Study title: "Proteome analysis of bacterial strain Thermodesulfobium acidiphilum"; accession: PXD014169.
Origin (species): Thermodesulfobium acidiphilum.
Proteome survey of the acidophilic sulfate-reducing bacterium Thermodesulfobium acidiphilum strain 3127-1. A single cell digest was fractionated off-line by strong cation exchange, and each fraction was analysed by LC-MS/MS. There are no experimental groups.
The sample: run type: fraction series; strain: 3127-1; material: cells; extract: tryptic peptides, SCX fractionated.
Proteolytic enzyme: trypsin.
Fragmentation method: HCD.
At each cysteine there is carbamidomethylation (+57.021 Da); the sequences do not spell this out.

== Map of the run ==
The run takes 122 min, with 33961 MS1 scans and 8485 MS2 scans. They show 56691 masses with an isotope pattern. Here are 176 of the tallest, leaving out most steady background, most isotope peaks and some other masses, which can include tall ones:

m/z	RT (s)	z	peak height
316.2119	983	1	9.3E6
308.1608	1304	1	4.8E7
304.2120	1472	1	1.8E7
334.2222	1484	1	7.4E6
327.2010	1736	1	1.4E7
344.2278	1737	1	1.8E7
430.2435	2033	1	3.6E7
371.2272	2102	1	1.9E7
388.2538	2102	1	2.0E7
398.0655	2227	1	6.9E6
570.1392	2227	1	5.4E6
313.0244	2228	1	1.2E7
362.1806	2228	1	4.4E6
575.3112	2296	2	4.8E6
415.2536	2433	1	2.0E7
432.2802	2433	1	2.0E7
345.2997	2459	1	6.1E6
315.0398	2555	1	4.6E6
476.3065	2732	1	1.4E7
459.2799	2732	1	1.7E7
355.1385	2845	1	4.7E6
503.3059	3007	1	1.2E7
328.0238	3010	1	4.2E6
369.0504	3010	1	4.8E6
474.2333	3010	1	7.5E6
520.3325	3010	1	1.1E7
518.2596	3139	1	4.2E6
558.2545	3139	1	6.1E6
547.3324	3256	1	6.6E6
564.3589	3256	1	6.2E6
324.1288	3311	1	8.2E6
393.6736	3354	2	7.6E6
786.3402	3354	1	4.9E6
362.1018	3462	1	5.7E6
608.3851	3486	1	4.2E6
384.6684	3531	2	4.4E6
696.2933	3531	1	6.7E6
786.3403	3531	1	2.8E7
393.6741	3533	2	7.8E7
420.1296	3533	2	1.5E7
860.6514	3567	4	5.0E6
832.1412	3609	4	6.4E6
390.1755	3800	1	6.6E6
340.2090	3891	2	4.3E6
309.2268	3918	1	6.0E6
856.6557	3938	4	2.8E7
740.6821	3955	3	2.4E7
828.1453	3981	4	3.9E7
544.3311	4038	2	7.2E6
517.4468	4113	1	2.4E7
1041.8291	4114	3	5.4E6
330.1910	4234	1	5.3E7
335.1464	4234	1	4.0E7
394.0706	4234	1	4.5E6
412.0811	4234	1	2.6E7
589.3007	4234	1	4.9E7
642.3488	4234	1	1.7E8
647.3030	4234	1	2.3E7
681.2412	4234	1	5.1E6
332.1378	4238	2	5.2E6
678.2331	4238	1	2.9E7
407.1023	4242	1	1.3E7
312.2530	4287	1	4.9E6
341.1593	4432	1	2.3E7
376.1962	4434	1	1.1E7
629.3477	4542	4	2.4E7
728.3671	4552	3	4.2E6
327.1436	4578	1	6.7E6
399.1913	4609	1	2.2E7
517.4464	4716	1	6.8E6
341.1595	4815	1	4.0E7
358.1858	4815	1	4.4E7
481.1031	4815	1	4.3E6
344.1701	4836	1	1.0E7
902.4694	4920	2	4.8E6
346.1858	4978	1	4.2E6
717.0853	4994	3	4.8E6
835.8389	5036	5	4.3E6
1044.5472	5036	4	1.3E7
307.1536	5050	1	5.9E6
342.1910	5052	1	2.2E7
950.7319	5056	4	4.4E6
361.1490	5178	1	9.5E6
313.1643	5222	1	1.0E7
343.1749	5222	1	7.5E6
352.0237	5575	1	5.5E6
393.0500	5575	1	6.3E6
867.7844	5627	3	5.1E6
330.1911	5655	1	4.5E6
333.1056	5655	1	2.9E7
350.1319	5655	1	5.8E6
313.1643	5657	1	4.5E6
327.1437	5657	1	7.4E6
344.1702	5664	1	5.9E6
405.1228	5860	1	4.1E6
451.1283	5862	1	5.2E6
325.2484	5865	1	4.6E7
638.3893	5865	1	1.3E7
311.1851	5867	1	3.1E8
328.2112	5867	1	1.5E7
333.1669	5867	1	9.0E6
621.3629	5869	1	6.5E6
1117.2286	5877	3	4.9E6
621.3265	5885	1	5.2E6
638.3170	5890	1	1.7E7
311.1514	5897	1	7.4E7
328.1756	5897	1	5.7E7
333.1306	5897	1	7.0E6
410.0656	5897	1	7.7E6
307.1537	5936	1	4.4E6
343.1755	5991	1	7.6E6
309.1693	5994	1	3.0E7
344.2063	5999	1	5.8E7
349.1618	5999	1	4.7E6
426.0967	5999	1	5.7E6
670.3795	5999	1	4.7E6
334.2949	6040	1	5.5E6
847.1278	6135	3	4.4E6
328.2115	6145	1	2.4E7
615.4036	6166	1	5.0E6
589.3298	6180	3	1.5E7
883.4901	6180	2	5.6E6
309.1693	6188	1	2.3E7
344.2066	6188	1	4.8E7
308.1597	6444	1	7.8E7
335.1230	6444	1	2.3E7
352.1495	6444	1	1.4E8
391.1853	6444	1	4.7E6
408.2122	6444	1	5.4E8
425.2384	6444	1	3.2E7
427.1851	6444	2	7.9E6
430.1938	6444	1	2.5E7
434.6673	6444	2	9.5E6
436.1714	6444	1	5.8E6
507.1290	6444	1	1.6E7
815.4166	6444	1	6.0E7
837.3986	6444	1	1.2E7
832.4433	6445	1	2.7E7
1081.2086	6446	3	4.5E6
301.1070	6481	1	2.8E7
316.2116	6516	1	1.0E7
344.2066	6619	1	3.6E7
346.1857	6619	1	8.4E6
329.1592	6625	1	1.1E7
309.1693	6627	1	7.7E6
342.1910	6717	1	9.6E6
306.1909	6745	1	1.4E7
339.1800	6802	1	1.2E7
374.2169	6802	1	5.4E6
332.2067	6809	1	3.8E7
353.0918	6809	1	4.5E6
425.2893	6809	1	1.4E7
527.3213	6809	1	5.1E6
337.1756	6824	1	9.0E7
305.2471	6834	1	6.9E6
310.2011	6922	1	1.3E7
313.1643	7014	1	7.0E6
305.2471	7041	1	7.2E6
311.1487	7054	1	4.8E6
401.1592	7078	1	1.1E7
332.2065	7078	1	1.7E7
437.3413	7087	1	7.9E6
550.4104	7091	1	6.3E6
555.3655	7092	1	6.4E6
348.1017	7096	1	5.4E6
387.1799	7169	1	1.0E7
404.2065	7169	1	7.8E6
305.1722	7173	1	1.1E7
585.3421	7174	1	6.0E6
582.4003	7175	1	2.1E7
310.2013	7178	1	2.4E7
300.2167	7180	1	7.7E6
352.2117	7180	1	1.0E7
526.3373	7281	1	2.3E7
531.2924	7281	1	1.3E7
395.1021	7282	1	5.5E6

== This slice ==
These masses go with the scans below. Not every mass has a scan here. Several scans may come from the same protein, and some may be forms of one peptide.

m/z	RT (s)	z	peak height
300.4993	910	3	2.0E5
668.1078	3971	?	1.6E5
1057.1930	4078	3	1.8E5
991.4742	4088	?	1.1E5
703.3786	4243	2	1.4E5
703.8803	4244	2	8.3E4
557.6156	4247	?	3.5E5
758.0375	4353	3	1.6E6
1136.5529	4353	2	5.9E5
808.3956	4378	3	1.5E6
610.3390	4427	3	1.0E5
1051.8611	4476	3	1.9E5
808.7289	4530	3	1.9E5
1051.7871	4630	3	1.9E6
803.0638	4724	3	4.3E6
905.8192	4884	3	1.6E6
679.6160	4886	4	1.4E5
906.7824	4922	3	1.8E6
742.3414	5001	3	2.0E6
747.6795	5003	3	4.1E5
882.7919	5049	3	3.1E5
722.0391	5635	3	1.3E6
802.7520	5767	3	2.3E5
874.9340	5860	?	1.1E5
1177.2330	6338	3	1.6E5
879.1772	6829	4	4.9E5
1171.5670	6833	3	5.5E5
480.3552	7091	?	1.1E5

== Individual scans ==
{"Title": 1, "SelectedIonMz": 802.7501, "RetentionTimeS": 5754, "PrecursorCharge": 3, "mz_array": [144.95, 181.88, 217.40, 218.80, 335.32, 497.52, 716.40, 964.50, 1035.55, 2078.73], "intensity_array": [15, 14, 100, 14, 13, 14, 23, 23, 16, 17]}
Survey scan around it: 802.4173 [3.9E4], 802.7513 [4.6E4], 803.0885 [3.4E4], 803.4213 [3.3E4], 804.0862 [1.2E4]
Putative peptide: GPLLDNGEVDM[Oxidation]VIATFTITPER selected as M+2 - 0.50; else GPLLDN[Deamidated]GEVDM[Oxidation]VIATFTITPER selected as M+1 - 0.10; else something unlisted - 0.40
Protein: Amino acid ABC transporter substrate-binding protein, PAAT family (TDSAC_1364, A0A2R4W1T6), if the peptide is right
Peak labels for the first candidate: y6 (716.40), y8 (964.50), y9 (1035.55)

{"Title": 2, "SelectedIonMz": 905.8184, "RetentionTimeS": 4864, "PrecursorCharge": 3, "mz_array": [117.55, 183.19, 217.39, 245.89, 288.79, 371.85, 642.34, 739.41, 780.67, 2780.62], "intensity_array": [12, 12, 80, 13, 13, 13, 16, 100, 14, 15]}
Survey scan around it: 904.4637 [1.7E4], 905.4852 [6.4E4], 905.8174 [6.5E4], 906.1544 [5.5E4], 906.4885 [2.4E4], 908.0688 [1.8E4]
Putative peptide: VAIPANWPNSDLIGSDVIIPPPSDVK selected as M+1 - 0.60; else something unlisted - 0.40
Protein: Peroxiredoxin (TDSAC_0051, A0A2R4VY19), if the peptide is right
Peak labels: y6 (642.34), y7 (739.41)

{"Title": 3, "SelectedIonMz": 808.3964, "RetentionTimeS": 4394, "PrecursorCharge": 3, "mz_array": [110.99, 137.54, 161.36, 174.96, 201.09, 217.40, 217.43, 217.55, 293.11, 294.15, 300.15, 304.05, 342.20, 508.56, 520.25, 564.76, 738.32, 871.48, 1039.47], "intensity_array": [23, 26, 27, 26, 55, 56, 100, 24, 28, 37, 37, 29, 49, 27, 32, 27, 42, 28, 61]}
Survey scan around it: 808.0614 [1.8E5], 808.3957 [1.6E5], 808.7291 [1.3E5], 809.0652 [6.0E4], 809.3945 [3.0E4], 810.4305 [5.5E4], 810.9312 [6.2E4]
Putative peptide: AEVIEVLNISEGEPGFSDEIM[Oxidation]K selected as M+1 - 0.60; else something unlisted - 0.40
Protein: CoB--CoM heterodisulfide reductase subunit C (TDSAC_1308, A0A2R4W1J6), if the peptide is right
Peak labels: b2 (201.09), y2 (294.15), b3 (300.15), y9++ (520.25), y6 (738.32), y9 (1039.47)

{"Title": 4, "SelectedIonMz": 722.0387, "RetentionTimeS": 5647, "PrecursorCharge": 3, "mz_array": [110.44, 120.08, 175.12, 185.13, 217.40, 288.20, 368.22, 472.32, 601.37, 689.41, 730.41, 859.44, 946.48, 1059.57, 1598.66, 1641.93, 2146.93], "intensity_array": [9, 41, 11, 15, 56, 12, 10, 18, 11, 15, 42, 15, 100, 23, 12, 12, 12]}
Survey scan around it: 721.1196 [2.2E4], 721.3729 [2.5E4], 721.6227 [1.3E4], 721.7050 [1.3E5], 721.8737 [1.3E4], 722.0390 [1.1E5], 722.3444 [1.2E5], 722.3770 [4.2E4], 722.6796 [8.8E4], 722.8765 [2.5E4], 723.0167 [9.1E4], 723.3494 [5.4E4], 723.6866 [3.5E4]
Putative peptide: LAMDFLNEGLISEEEAILR selected as M+1 - 0.99
Protein: Pyruvate, phosphate dikinase (TDSAC_1469, A0A2R4W1Y6)
Peak labels: immonium F (120.08), y1 (175.12), b2 (185.13), y2 (288.20), y4 (472.32), y5 (601.37), y6 (730.41), y7 (859.44), y8 (946.48), y9 (1059.57)

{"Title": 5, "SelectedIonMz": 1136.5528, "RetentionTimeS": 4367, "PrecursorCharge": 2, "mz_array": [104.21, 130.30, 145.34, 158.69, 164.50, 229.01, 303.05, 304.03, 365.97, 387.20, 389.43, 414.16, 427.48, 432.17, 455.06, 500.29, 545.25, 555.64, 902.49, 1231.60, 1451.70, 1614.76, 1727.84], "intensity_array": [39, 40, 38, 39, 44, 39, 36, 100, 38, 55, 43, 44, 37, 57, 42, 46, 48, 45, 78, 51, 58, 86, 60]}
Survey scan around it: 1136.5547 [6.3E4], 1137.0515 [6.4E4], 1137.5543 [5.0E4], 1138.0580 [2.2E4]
Putative peptide: STDGAILYGYVDDSTTILPDR - 0.90
Protein: Amino acid ABC transporter substrate-binding protein, PAAT family (TDSAC_1364, A0A2R4W1T6)
Peak labels: y3 (387.20), b5-H2O (414.16), b5 (432.17), y4 (500.29), b6 (545.25), y8 (902.49), y13 (1451.70), y14 (1614.76), y15 (1727.84)

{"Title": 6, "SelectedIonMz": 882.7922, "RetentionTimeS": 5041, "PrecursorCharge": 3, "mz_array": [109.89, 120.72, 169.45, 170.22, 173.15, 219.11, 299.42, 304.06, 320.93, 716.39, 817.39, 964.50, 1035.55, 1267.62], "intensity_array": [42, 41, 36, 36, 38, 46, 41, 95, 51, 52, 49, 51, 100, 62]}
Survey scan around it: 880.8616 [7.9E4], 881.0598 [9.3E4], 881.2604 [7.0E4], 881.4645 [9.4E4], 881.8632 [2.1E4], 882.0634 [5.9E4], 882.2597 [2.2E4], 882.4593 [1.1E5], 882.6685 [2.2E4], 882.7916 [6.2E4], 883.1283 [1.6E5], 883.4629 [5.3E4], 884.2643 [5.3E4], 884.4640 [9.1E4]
Putative peptide: TRGPLLDNGEVDMVIATFTITPER selected as M+1 - 0.60; else something unlisted - 0.40
Protein: Amino acid ABC transporter substrate-binding protein, PAAT family (TDSAC_1364, A0A2R4W1T6), if the peptide is right
Peak labels: y6 (716.39), y8 (964.50), y9 (1035.55), b12 (1267.62)

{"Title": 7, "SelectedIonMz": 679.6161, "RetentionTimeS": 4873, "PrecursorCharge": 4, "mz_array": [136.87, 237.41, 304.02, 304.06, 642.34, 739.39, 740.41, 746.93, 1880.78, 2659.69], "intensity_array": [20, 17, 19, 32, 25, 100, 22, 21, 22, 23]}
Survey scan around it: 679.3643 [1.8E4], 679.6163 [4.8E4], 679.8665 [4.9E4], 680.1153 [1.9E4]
Putative peptide: VAIPANWPNSDLIGSDVIIPPPSDVK selected as M+1 - 0.60; else something unlisted - 0.40
Protein: Peroxiredoxin (TDSAC_0051, A0A2R4VY19), if the peptide is right
Peak labels: y6 (642.34), y7 (739.39)

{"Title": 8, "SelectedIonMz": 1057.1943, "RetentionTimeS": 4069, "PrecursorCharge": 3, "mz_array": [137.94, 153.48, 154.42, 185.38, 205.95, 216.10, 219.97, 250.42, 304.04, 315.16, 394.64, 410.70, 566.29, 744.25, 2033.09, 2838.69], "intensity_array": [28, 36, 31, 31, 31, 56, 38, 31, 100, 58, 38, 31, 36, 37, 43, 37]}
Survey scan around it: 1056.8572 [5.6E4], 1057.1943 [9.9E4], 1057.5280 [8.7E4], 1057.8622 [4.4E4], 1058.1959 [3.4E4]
Putative peptide: NTVIIM[Oxidation]TSNLGSDILLNSNVEDEKEFEK selected as M+1 - 0.55; else something unlisted - 0.45
Protein: ATP-dependent Clp protease ATP-binding subunit ClpC (TDSAC_1076, A0A2R4W0X7), if the peptide is right
Peak labels: b2 (216.10), b3 (315.16)

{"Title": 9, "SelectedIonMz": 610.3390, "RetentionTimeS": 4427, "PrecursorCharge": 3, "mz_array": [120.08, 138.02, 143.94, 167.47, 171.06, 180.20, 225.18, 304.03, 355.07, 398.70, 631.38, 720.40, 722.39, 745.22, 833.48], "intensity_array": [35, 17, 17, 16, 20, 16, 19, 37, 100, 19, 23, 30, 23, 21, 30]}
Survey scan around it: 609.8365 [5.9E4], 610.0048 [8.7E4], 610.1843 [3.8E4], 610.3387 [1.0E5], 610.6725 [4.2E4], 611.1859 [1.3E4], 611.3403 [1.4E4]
Putative peptide: KIEFLFSQLNVFNTK selected as M+1 - 0.60; else something unlisted - 0.40
Protein: Fructose/tagatose bisphosphate aldolase (TDSAC_1156, A0A2R4W118), if the peptide is right
Peak labels: immonium F (120.08), b5 (631.38), y6 (722.39)

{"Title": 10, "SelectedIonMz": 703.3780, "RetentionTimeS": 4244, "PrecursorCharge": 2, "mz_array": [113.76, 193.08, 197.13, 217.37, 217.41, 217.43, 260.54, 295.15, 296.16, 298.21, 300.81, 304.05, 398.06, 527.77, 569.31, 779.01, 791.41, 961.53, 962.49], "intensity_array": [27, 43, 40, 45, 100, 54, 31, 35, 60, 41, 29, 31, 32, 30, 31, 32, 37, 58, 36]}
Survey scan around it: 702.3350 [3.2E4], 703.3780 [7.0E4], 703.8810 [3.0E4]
Putative peptide: ALLM[Oxidation]GLGVMDITR - 0.55; else something unlisted - 0.45
Protein: Polyhydroxyalkanoate synthesis regulator phasin (TDSAC_1731, A0A2R4W2N7), if the peptide is right
Peak labels: b3 (298.21), y7 (791.41), y9 (961.53)

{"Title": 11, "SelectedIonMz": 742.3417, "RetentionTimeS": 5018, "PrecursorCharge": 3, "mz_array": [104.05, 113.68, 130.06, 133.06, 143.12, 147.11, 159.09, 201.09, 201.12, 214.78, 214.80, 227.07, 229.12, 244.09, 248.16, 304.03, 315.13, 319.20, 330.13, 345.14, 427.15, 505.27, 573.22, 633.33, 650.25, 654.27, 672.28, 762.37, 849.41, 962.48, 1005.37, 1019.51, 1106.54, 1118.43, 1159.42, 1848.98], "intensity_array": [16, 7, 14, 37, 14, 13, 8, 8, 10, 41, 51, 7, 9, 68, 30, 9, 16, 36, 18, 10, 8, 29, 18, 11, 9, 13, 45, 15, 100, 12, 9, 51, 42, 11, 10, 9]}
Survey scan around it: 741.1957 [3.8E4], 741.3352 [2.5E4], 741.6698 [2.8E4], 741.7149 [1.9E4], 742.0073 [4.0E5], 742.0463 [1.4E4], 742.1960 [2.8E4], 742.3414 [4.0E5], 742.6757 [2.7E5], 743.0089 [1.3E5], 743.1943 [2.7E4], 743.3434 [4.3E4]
Putative peptide: DQAEEVMSDLSGISEQWATK selected as M+1 - 0.99
Protein: Gas vesicle protein (TDSAC_0357, A0A2R4VZ42)
Peak labels: immonium M (104.05), y1 (147.11), immonium W (159.09), internal-LS (201.12), b2-NH3 (227.07), internal-EV (229.12), b2 (244.09), y2 (248.16), b3 (315.13), y3 (319.20), internal-AEE (330.13), b4-NH3 (427.15), y4 (505.27), b5 (573.22), y5 (633.33), b6-H2O (654.27), b6 (672.28), y6 (762.37), y7 (849.41), y8 (962.48), b9 (1005.37), y9 (1019.51), y10 (1106.54)

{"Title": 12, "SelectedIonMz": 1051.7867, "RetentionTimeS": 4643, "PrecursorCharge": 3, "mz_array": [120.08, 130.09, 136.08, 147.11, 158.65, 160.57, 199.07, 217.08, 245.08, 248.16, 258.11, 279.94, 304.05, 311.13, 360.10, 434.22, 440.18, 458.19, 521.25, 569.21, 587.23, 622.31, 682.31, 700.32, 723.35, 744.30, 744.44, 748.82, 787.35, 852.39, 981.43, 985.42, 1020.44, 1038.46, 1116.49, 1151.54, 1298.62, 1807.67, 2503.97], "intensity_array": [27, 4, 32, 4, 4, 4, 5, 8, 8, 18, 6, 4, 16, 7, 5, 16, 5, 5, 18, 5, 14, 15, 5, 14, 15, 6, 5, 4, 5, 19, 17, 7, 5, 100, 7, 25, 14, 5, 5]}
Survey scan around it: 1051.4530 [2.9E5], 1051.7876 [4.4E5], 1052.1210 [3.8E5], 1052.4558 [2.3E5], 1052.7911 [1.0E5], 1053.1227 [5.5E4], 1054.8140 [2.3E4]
Putative peptide: EAQEELSSEIDEDYSEFLGEETTSGETK selected as M+1 - 0.99
Protein: Gas vesicle protein (TDSAC_0357, A0A2R4VZ42)
Peak labels: immonium F (120.08), y1-NH3 (130.09), immonium Y (136.08), y1 (147.11), internal-SE-H2O (199.07), internal-SE (217.08), internal-DE (245.08), y2 (248.16), internal-QE (258.11), b3-H2O (311.13), internal-DED (360.10), y4 (434.22), b4-H2O (440.18), b4 (458.19), y5 (521.25), b5-H2O (569.21), b5 (587.23), y6 (622.31), b6-H2O (682.31), b6 (700.32), y7 (723.35), b7 (787.35), y8 (852.39), y9 (981.43), b9-H2O (985.42), y10-H2O (1020.44), y10 (1038.46), b10 (1116.49), y11 (1151.54), y12 (1298.62)

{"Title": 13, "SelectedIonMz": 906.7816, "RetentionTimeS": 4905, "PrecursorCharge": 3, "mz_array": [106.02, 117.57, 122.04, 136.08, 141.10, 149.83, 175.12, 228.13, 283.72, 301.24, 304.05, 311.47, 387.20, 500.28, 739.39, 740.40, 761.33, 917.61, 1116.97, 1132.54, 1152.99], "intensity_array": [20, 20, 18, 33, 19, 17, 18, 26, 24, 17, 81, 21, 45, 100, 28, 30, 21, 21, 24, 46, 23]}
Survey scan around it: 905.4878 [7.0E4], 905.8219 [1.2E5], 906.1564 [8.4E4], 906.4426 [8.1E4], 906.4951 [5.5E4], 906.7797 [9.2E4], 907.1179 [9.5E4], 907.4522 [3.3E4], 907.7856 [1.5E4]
Putative peptide: VQAFSTDGAILYGYVDDSTTILPDR selected as M+1 - 0.60; else something unlisted - 0.40
Protein: Amino acid ABC transporter substrate-binding protein, PAAT family (TDSAC_1364, A0A2R4W1T6), if the peptide is right
Peak labels: immonium Y (136.08), y1 (175.12), b2 (228.13), y3 (387.20), y4 (500.28), y10 (1132.54)

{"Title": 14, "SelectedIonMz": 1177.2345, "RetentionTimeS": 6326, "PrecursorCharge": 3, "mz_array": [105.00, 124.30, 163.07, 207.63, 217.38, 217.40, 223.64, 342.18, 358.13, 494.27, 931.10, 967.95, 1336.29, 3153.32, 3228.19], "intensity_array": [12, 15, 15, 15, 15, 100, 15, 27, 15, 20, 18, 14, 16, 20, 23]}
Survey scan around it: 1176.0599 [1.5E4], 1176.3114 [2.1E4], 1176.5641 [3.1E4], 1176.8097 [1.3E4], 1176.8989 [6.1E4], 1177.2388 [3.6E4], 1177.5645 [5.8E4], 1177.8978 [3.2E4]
Putative peptide: INNIPDDLGTAVNVVTMVFGNM[Oxidation]GDDSATGVAFTR selected as M+2 - 0.35; else INNIPDDLGTAVNVVTM[Oxidation]VFGNMGDDSATGVAFTR selected as M+2 - 0.25; else something unlisted - 0.40
Protein: Pyruvate, phosphate dikinase (TDSAC_1469, A0A2R4W1Y6), if the peptide is right
Peak labels for the first candidate: b3 (342.18), y4 (494.27)

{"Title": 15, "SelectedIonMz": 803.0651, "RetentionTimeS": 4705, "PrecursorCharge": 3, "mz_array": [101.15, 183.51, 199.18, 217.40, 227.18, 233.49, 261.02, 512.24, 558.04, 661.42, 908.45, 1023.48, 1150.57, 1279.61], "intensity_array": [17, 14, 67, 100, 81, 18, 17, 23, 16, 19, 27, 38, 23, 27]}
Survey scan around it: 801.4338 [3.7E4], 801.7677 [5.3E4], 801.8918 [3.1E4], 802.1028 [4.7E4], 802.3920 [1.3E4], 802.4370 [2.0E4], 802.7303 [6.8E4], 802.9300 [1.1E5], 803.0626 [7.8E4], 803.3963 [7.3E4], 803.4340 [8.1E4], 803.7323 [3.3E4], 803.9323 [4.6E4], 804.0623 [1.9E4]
Putative peptide: AEVIEVLNISEGEPGFSDEIMK selected as M+1 - 0.60; else something unlisted - 0.40
Protein: CoB--CoM heterodisulfide reductase subunit C (TDSAC_1308, A0A2R4W1J6), if the peptide is right
Peak labels: y9++ (512.24), y9 (1023.48)

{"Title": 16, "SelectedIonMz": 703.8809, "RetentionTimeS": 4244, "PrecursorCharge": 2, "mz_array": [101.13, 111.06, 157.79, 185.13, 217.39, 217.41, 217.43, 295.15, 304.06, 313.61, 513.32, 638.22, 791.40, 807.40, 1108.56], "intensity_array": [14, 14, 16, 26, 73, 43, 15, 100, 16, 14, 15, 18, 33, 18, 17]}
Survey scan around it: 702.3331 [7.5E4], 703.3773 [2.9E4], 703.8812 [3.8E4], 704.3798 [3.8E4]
Putative peptide: ALLMGLGVM[Oxidation]DITR selected as M+1 - 0.50; else ALLM[Oxidation]GLGVMDITR selected as M+1 - 0.25; else something unlisted - 0.25
Protein: Polyhydroxyalkanoate synthesis regulator phasin (TDSAC_1731, A0A2R4W2N7), if the peptide is right
Peak labels for the first candidate: b2 (185.13), y7 (807.40), y10 (1108.56)

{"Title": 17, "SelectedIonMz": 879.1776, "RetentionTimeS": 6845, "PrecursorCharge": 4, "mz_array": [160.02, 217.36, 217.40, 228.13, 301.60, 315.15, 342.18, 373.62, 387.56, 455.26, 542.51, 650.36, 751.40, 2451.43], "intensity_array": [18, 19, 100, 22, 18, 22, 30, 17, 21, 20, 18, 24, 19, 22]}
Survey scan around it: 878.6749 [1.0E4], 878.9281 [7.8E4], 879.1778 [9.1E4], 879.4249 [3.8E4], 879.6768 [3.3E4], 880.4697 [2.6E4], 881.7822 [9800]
Putative peptide: INNIPDDLGTAVNVVTMVFGNMGDDSATGVAFTR selected as M+2 - 0.60; else something unlisted - 0.40
Protein: Pyruvate, phosphate dikinase (TDSAC_1469, A0A2R4W1Y6), if the peptide is right
Peak labels: b2 (228.13), b3 (342.18), b4 (455.26), y6 (650.36), y7 (751.40)

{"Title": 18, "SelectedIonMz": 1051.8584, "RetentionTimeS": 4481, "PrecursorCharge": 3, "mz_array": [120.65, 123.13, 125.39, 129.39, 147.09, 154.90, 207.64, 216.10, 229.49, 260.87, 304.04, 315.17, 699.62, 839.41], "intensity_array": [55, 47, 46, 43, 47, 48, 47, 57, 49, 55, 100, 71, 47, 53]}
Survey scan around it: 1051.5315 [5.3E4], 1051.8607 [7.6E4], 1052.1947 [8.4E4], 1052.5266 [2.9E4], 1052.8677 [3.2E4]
Putative peptide: no reliable match

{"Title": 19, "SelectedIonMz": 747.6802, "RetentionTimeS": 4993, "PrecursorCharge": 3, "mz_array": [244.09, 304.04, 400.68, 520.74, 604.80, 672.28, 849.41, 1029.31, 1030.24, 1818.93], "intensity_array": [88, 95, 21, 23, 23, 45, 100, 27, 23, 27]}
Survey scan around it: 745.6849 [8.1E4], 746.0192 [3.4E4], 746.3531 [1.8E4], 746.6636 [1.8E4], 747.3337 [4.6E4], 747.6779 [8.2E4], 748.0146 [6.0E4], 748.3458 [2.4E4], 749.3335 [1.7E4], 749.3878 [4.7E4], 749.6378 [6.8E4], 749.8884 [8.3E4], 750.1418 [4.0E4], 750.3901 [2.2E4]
Putative peptide: DQAEEVM[Oxidation]SDLSGISEQWATK selected as M+1 - 0.60; else something unlisted - 0.40
Protein: Gas vesicle protein (TDSAC_0357, A0A2R4VZ42), if the peptide is right
Peak labels: b2 (244.09), b6 (672.28), y7 (849.41)

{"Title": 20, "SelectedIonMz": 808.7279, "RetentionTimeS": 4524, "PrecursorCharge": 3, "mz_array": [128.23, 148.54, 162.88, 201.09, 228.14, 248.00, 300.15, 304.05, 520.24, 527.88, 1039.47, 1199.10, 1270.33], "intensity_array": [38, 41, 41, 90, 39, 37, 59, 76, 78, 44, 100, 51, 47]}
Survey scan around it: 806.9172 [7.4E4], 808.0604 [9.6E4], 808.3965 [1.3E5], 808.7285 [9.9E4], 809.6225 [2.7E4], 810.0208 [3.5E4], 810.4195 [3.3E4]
Putative peptide: AEVIEVLNISEGEPGFSDEIM[Oxidation]K selected as M+2 - 0.50; else AEVIEVLNISEGEP[Oxidation]GFSDEIMK selected as M+2 - 0.05; else something unlisted - 0.45
Protein: CoB--CoM heterodisulfide reductase subunit C (TDSAC_1308, A0A2R4W1J6), if the peptide is right
Peak labels for the first candidate: b2 (201.09), internal-LN (228.14), b3 (300.15), y9++ (520.24), y9 (1039.47)

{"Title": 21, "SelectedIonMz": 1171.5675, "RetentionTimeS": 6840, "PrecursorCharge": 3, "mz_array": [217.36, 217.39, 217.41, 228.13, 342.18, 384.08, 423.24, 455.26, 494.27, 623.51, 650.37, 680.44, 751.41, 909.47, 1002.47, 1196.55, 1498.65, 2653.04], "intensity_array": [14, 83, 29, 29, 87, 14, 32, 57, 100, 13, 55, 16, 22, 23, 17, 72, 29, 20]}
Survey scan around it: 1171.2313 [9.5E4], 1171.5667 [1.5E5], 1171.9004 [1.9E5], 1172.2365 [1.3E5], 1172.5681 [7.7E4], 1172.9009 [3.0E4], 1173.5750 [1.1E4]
Putative peptide: INNIPDDLGTAVNVVTMVFGNMGDDSATGVAFTR selected as M+1 - 0.90
Protein: Pyruvate, phosphate dikinase (TDSAC_1469, A0A2R4W1Y6)
Peak labels: b2 (228.13), b3 (342.18), y3 (423.24), b4 (455.26), y4 (494.27), y6 (650.37), y7 (751.41), y9 (909.47), y12 (1196.55), y15 (1498.65)

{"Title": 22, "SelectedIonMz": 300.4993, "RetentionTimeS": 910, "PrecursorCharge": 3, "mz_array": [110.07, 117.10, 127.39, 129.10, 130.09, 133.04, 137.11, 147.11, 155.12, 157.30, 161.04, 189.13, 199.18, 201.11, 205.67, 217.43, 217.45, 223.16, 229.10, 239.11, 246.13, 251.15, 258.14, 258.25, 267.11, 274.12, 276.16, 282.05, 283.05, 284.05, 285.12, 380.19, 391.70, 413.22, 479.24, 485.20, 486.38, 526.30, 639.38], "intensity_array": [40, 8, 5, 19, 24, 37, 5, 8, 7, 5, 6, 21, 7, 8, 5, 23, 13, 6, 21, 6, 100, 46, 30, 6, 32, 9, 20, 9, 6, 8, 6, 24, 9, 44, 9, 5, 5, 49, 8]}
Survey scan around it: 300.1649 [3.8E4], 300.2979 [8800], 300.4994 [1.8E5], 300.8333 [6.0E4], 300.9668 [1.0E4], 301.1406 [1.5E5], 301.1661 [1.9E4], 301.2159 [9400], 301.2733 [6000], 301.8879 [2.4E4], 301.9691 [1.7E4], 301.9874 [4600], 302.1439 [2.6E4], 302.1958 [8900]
Putative peptide: LCVLHEK selected as M+1 - 0.85; else something unlisted - 0.15
Peak labels: immonium H (110.07), y1-H2O (129.10), y1-NH3 (130.09), immonium C(cam) (133.04), y1 (147.11), internal-LH-CO (223.16), internal-HE-CO (239.11), a2 (246.13), internal-LH (251.15), y2-H2O (258.14), internal-HE (267.11), b2 (274.12), y2 (276.16), internal-LHE (380.19), y3 (413.22), y4 (526.30)

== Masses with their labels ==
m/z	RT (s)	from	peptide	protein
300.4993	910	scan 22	LCVLHEK selected as M+1	-
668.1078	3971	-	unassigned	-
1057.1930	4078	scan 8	NTVIIM[Oxidation]TSNLGSDILLNSNVEDEKEFEK selected as M+1 (uncertain)	ATP-dependent Clp protease ATP-binding subunit ClpC (A0A2R4W0X7), if the peptide is right
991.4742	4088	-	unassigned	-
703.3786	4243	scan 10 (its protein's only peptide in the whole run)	ALLM[Oxidation]GLGVMDITR (uncertain)	Polyhydroxyalkanoate synthesis regulator phasin (A0A2R4W2N7), if the peptide is right (rests on one peptide)
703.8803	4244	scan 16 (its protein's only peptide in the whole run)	ALLMGLGVM[Oxidation]DITR selected as M+1 (only a guess)	Polyhydroxyalkanoate synthesis regulator phasin (A0A2R4W2N7), if the peptide is right (rests on one peptide)
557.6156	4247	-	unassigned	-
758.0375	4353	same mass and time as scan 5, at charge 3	STDGAILYGYVDDSTTILPDR	Amino acid ABC transporter substrate-binding protein, PAAT family (A0A2R4W1T6)
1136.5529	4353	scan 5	STDGAILYGYVDDSTTILPDR	Amino acid ABC transporter substrate-binding protein, PAAT family (A0A2R4W1T6)
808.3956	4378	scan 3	AEVIEVLNISEGEPGFSDEIM[Oxidation]K selected as M+1 (uncertain)	CoB--CoM heterodisulfide reductase subunit C (A0A2R4W1J6), if the peptide is right
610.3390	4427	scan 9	KIEFLFSQLNVFNTK selected as M+1 (uncertain)	Fructose/tagatose bisphosphate aldolase (A0A2R4W118), if the peptide is right
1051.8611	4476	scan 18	unassigned	-
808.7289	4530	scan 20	AEVIEVLNISEGEPGFSDEIM[Oxidation]K selected as M+2 (only a guess)	CoB--CoM heterodisulfide reductase subunit C (A0A2R4W1J6), if the peptide is right
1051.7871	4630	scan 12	EAQEELSSEIDEDYSEFLGEETTSGETK selected as M+1	Gas vesicle protein (A0A2R4VZ42)
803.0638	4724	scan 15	AEVIEVLNISEGEPGFSDEIMK selected as M+1 (uncertain)	CoB--CoM heterodisulfide reductase subunit C (A0A2R4W1J6), if the peptide is right
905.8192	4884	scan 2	VAIPANWPNSDLIGSDVIIPPPSDVK selected as M+1 (uncertain)	Peroxiredoxin (A0A2R4VY19), if the peptide is right
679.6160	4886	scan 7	VAIPANWPNSDLIGSDVIIPPPSDVK selected as M+1 (uncertain)	Peroxiredoxin (A0A2R4VY19), if the peptide is right
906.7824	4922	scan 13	VQAFSTDGAILYGYVDDSTTILPDR selected as M+1 (uncertain)	Amino acid ABC transporter substrate-binding protein, PAAT family (A0A2R4W1T6), if the peptide is right
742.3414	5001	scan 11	DQAEEVMSDLSGISEQWATK selected as M+1	Gas vesicle protein (A0A2R4VZ42)
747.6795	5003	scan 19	DQAEEVM[Oxidation]SDLSGISEQWATK selected as M+1 (uncertain)	Gas vesicle protein (A0A2R4VZ42), if the peptide is right
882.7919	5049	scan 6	TRGPLLDNGEVDMVIATFTITPER selected as M+1 (uncertain)	Amino acid ABC transporter substrate-binding protein, PAAT family (A0A2R4W1T6), if the peptide is right
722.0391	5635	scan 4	LAMDFLNEGLISEEEAILR selected as M+1	Pyruvate, phosphate dikinase (A0A2R4W1Y6)
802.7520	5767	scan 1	GPLLDNGEVDM[Oxidation]VIATFTITPER selected as M+2 (uncertain)	Amino acid ABC transporter substrate-binding protein, PAAT family (A0A2R4W1T6), if the peptide is right
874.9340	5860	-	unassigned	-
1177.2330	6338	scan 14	INNIPDDLGTAVNVVTMVFGNM[Oxidation]GDDSATGVAFTR selected as M+2 (only a guess)	Pyruvate, phosphate dikinase (A0A2R4W1Y6), if the peptide is right
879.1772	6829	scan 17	INNIPDDLGTAVNVVTMVFGNMGDDSATGVAFTR selected as M+2 (uncertain)	Pyruvate, phosphate dikinase (A0A2R4W1Y6), if the peptide is right
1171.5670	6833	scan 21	INNIPDDLGTAVNVVTMVFGNMGDDSATGVAFTR selected as M+1	Pyruvate, phosphate dikinase (A0A2R4W1Y6)
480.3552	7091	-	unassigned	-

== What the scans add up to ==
- Scans 4 and 21: 2 peptides of Pyruvate, phosphate dikinase (TDSAC_1469, A0A2R4W1Y6). These scans cover residues 225-258 and 348-366 of its 883 residues. Scans 14 and 17 may belong here too.
- Scans 11 and 12: 2 peptides of Gas vesicle protein (TDSAC_0357, A0A2R4VZ42). These scans cover residues 49-68 and 89-116 of its 139 residues. Scan 19 may belong here too.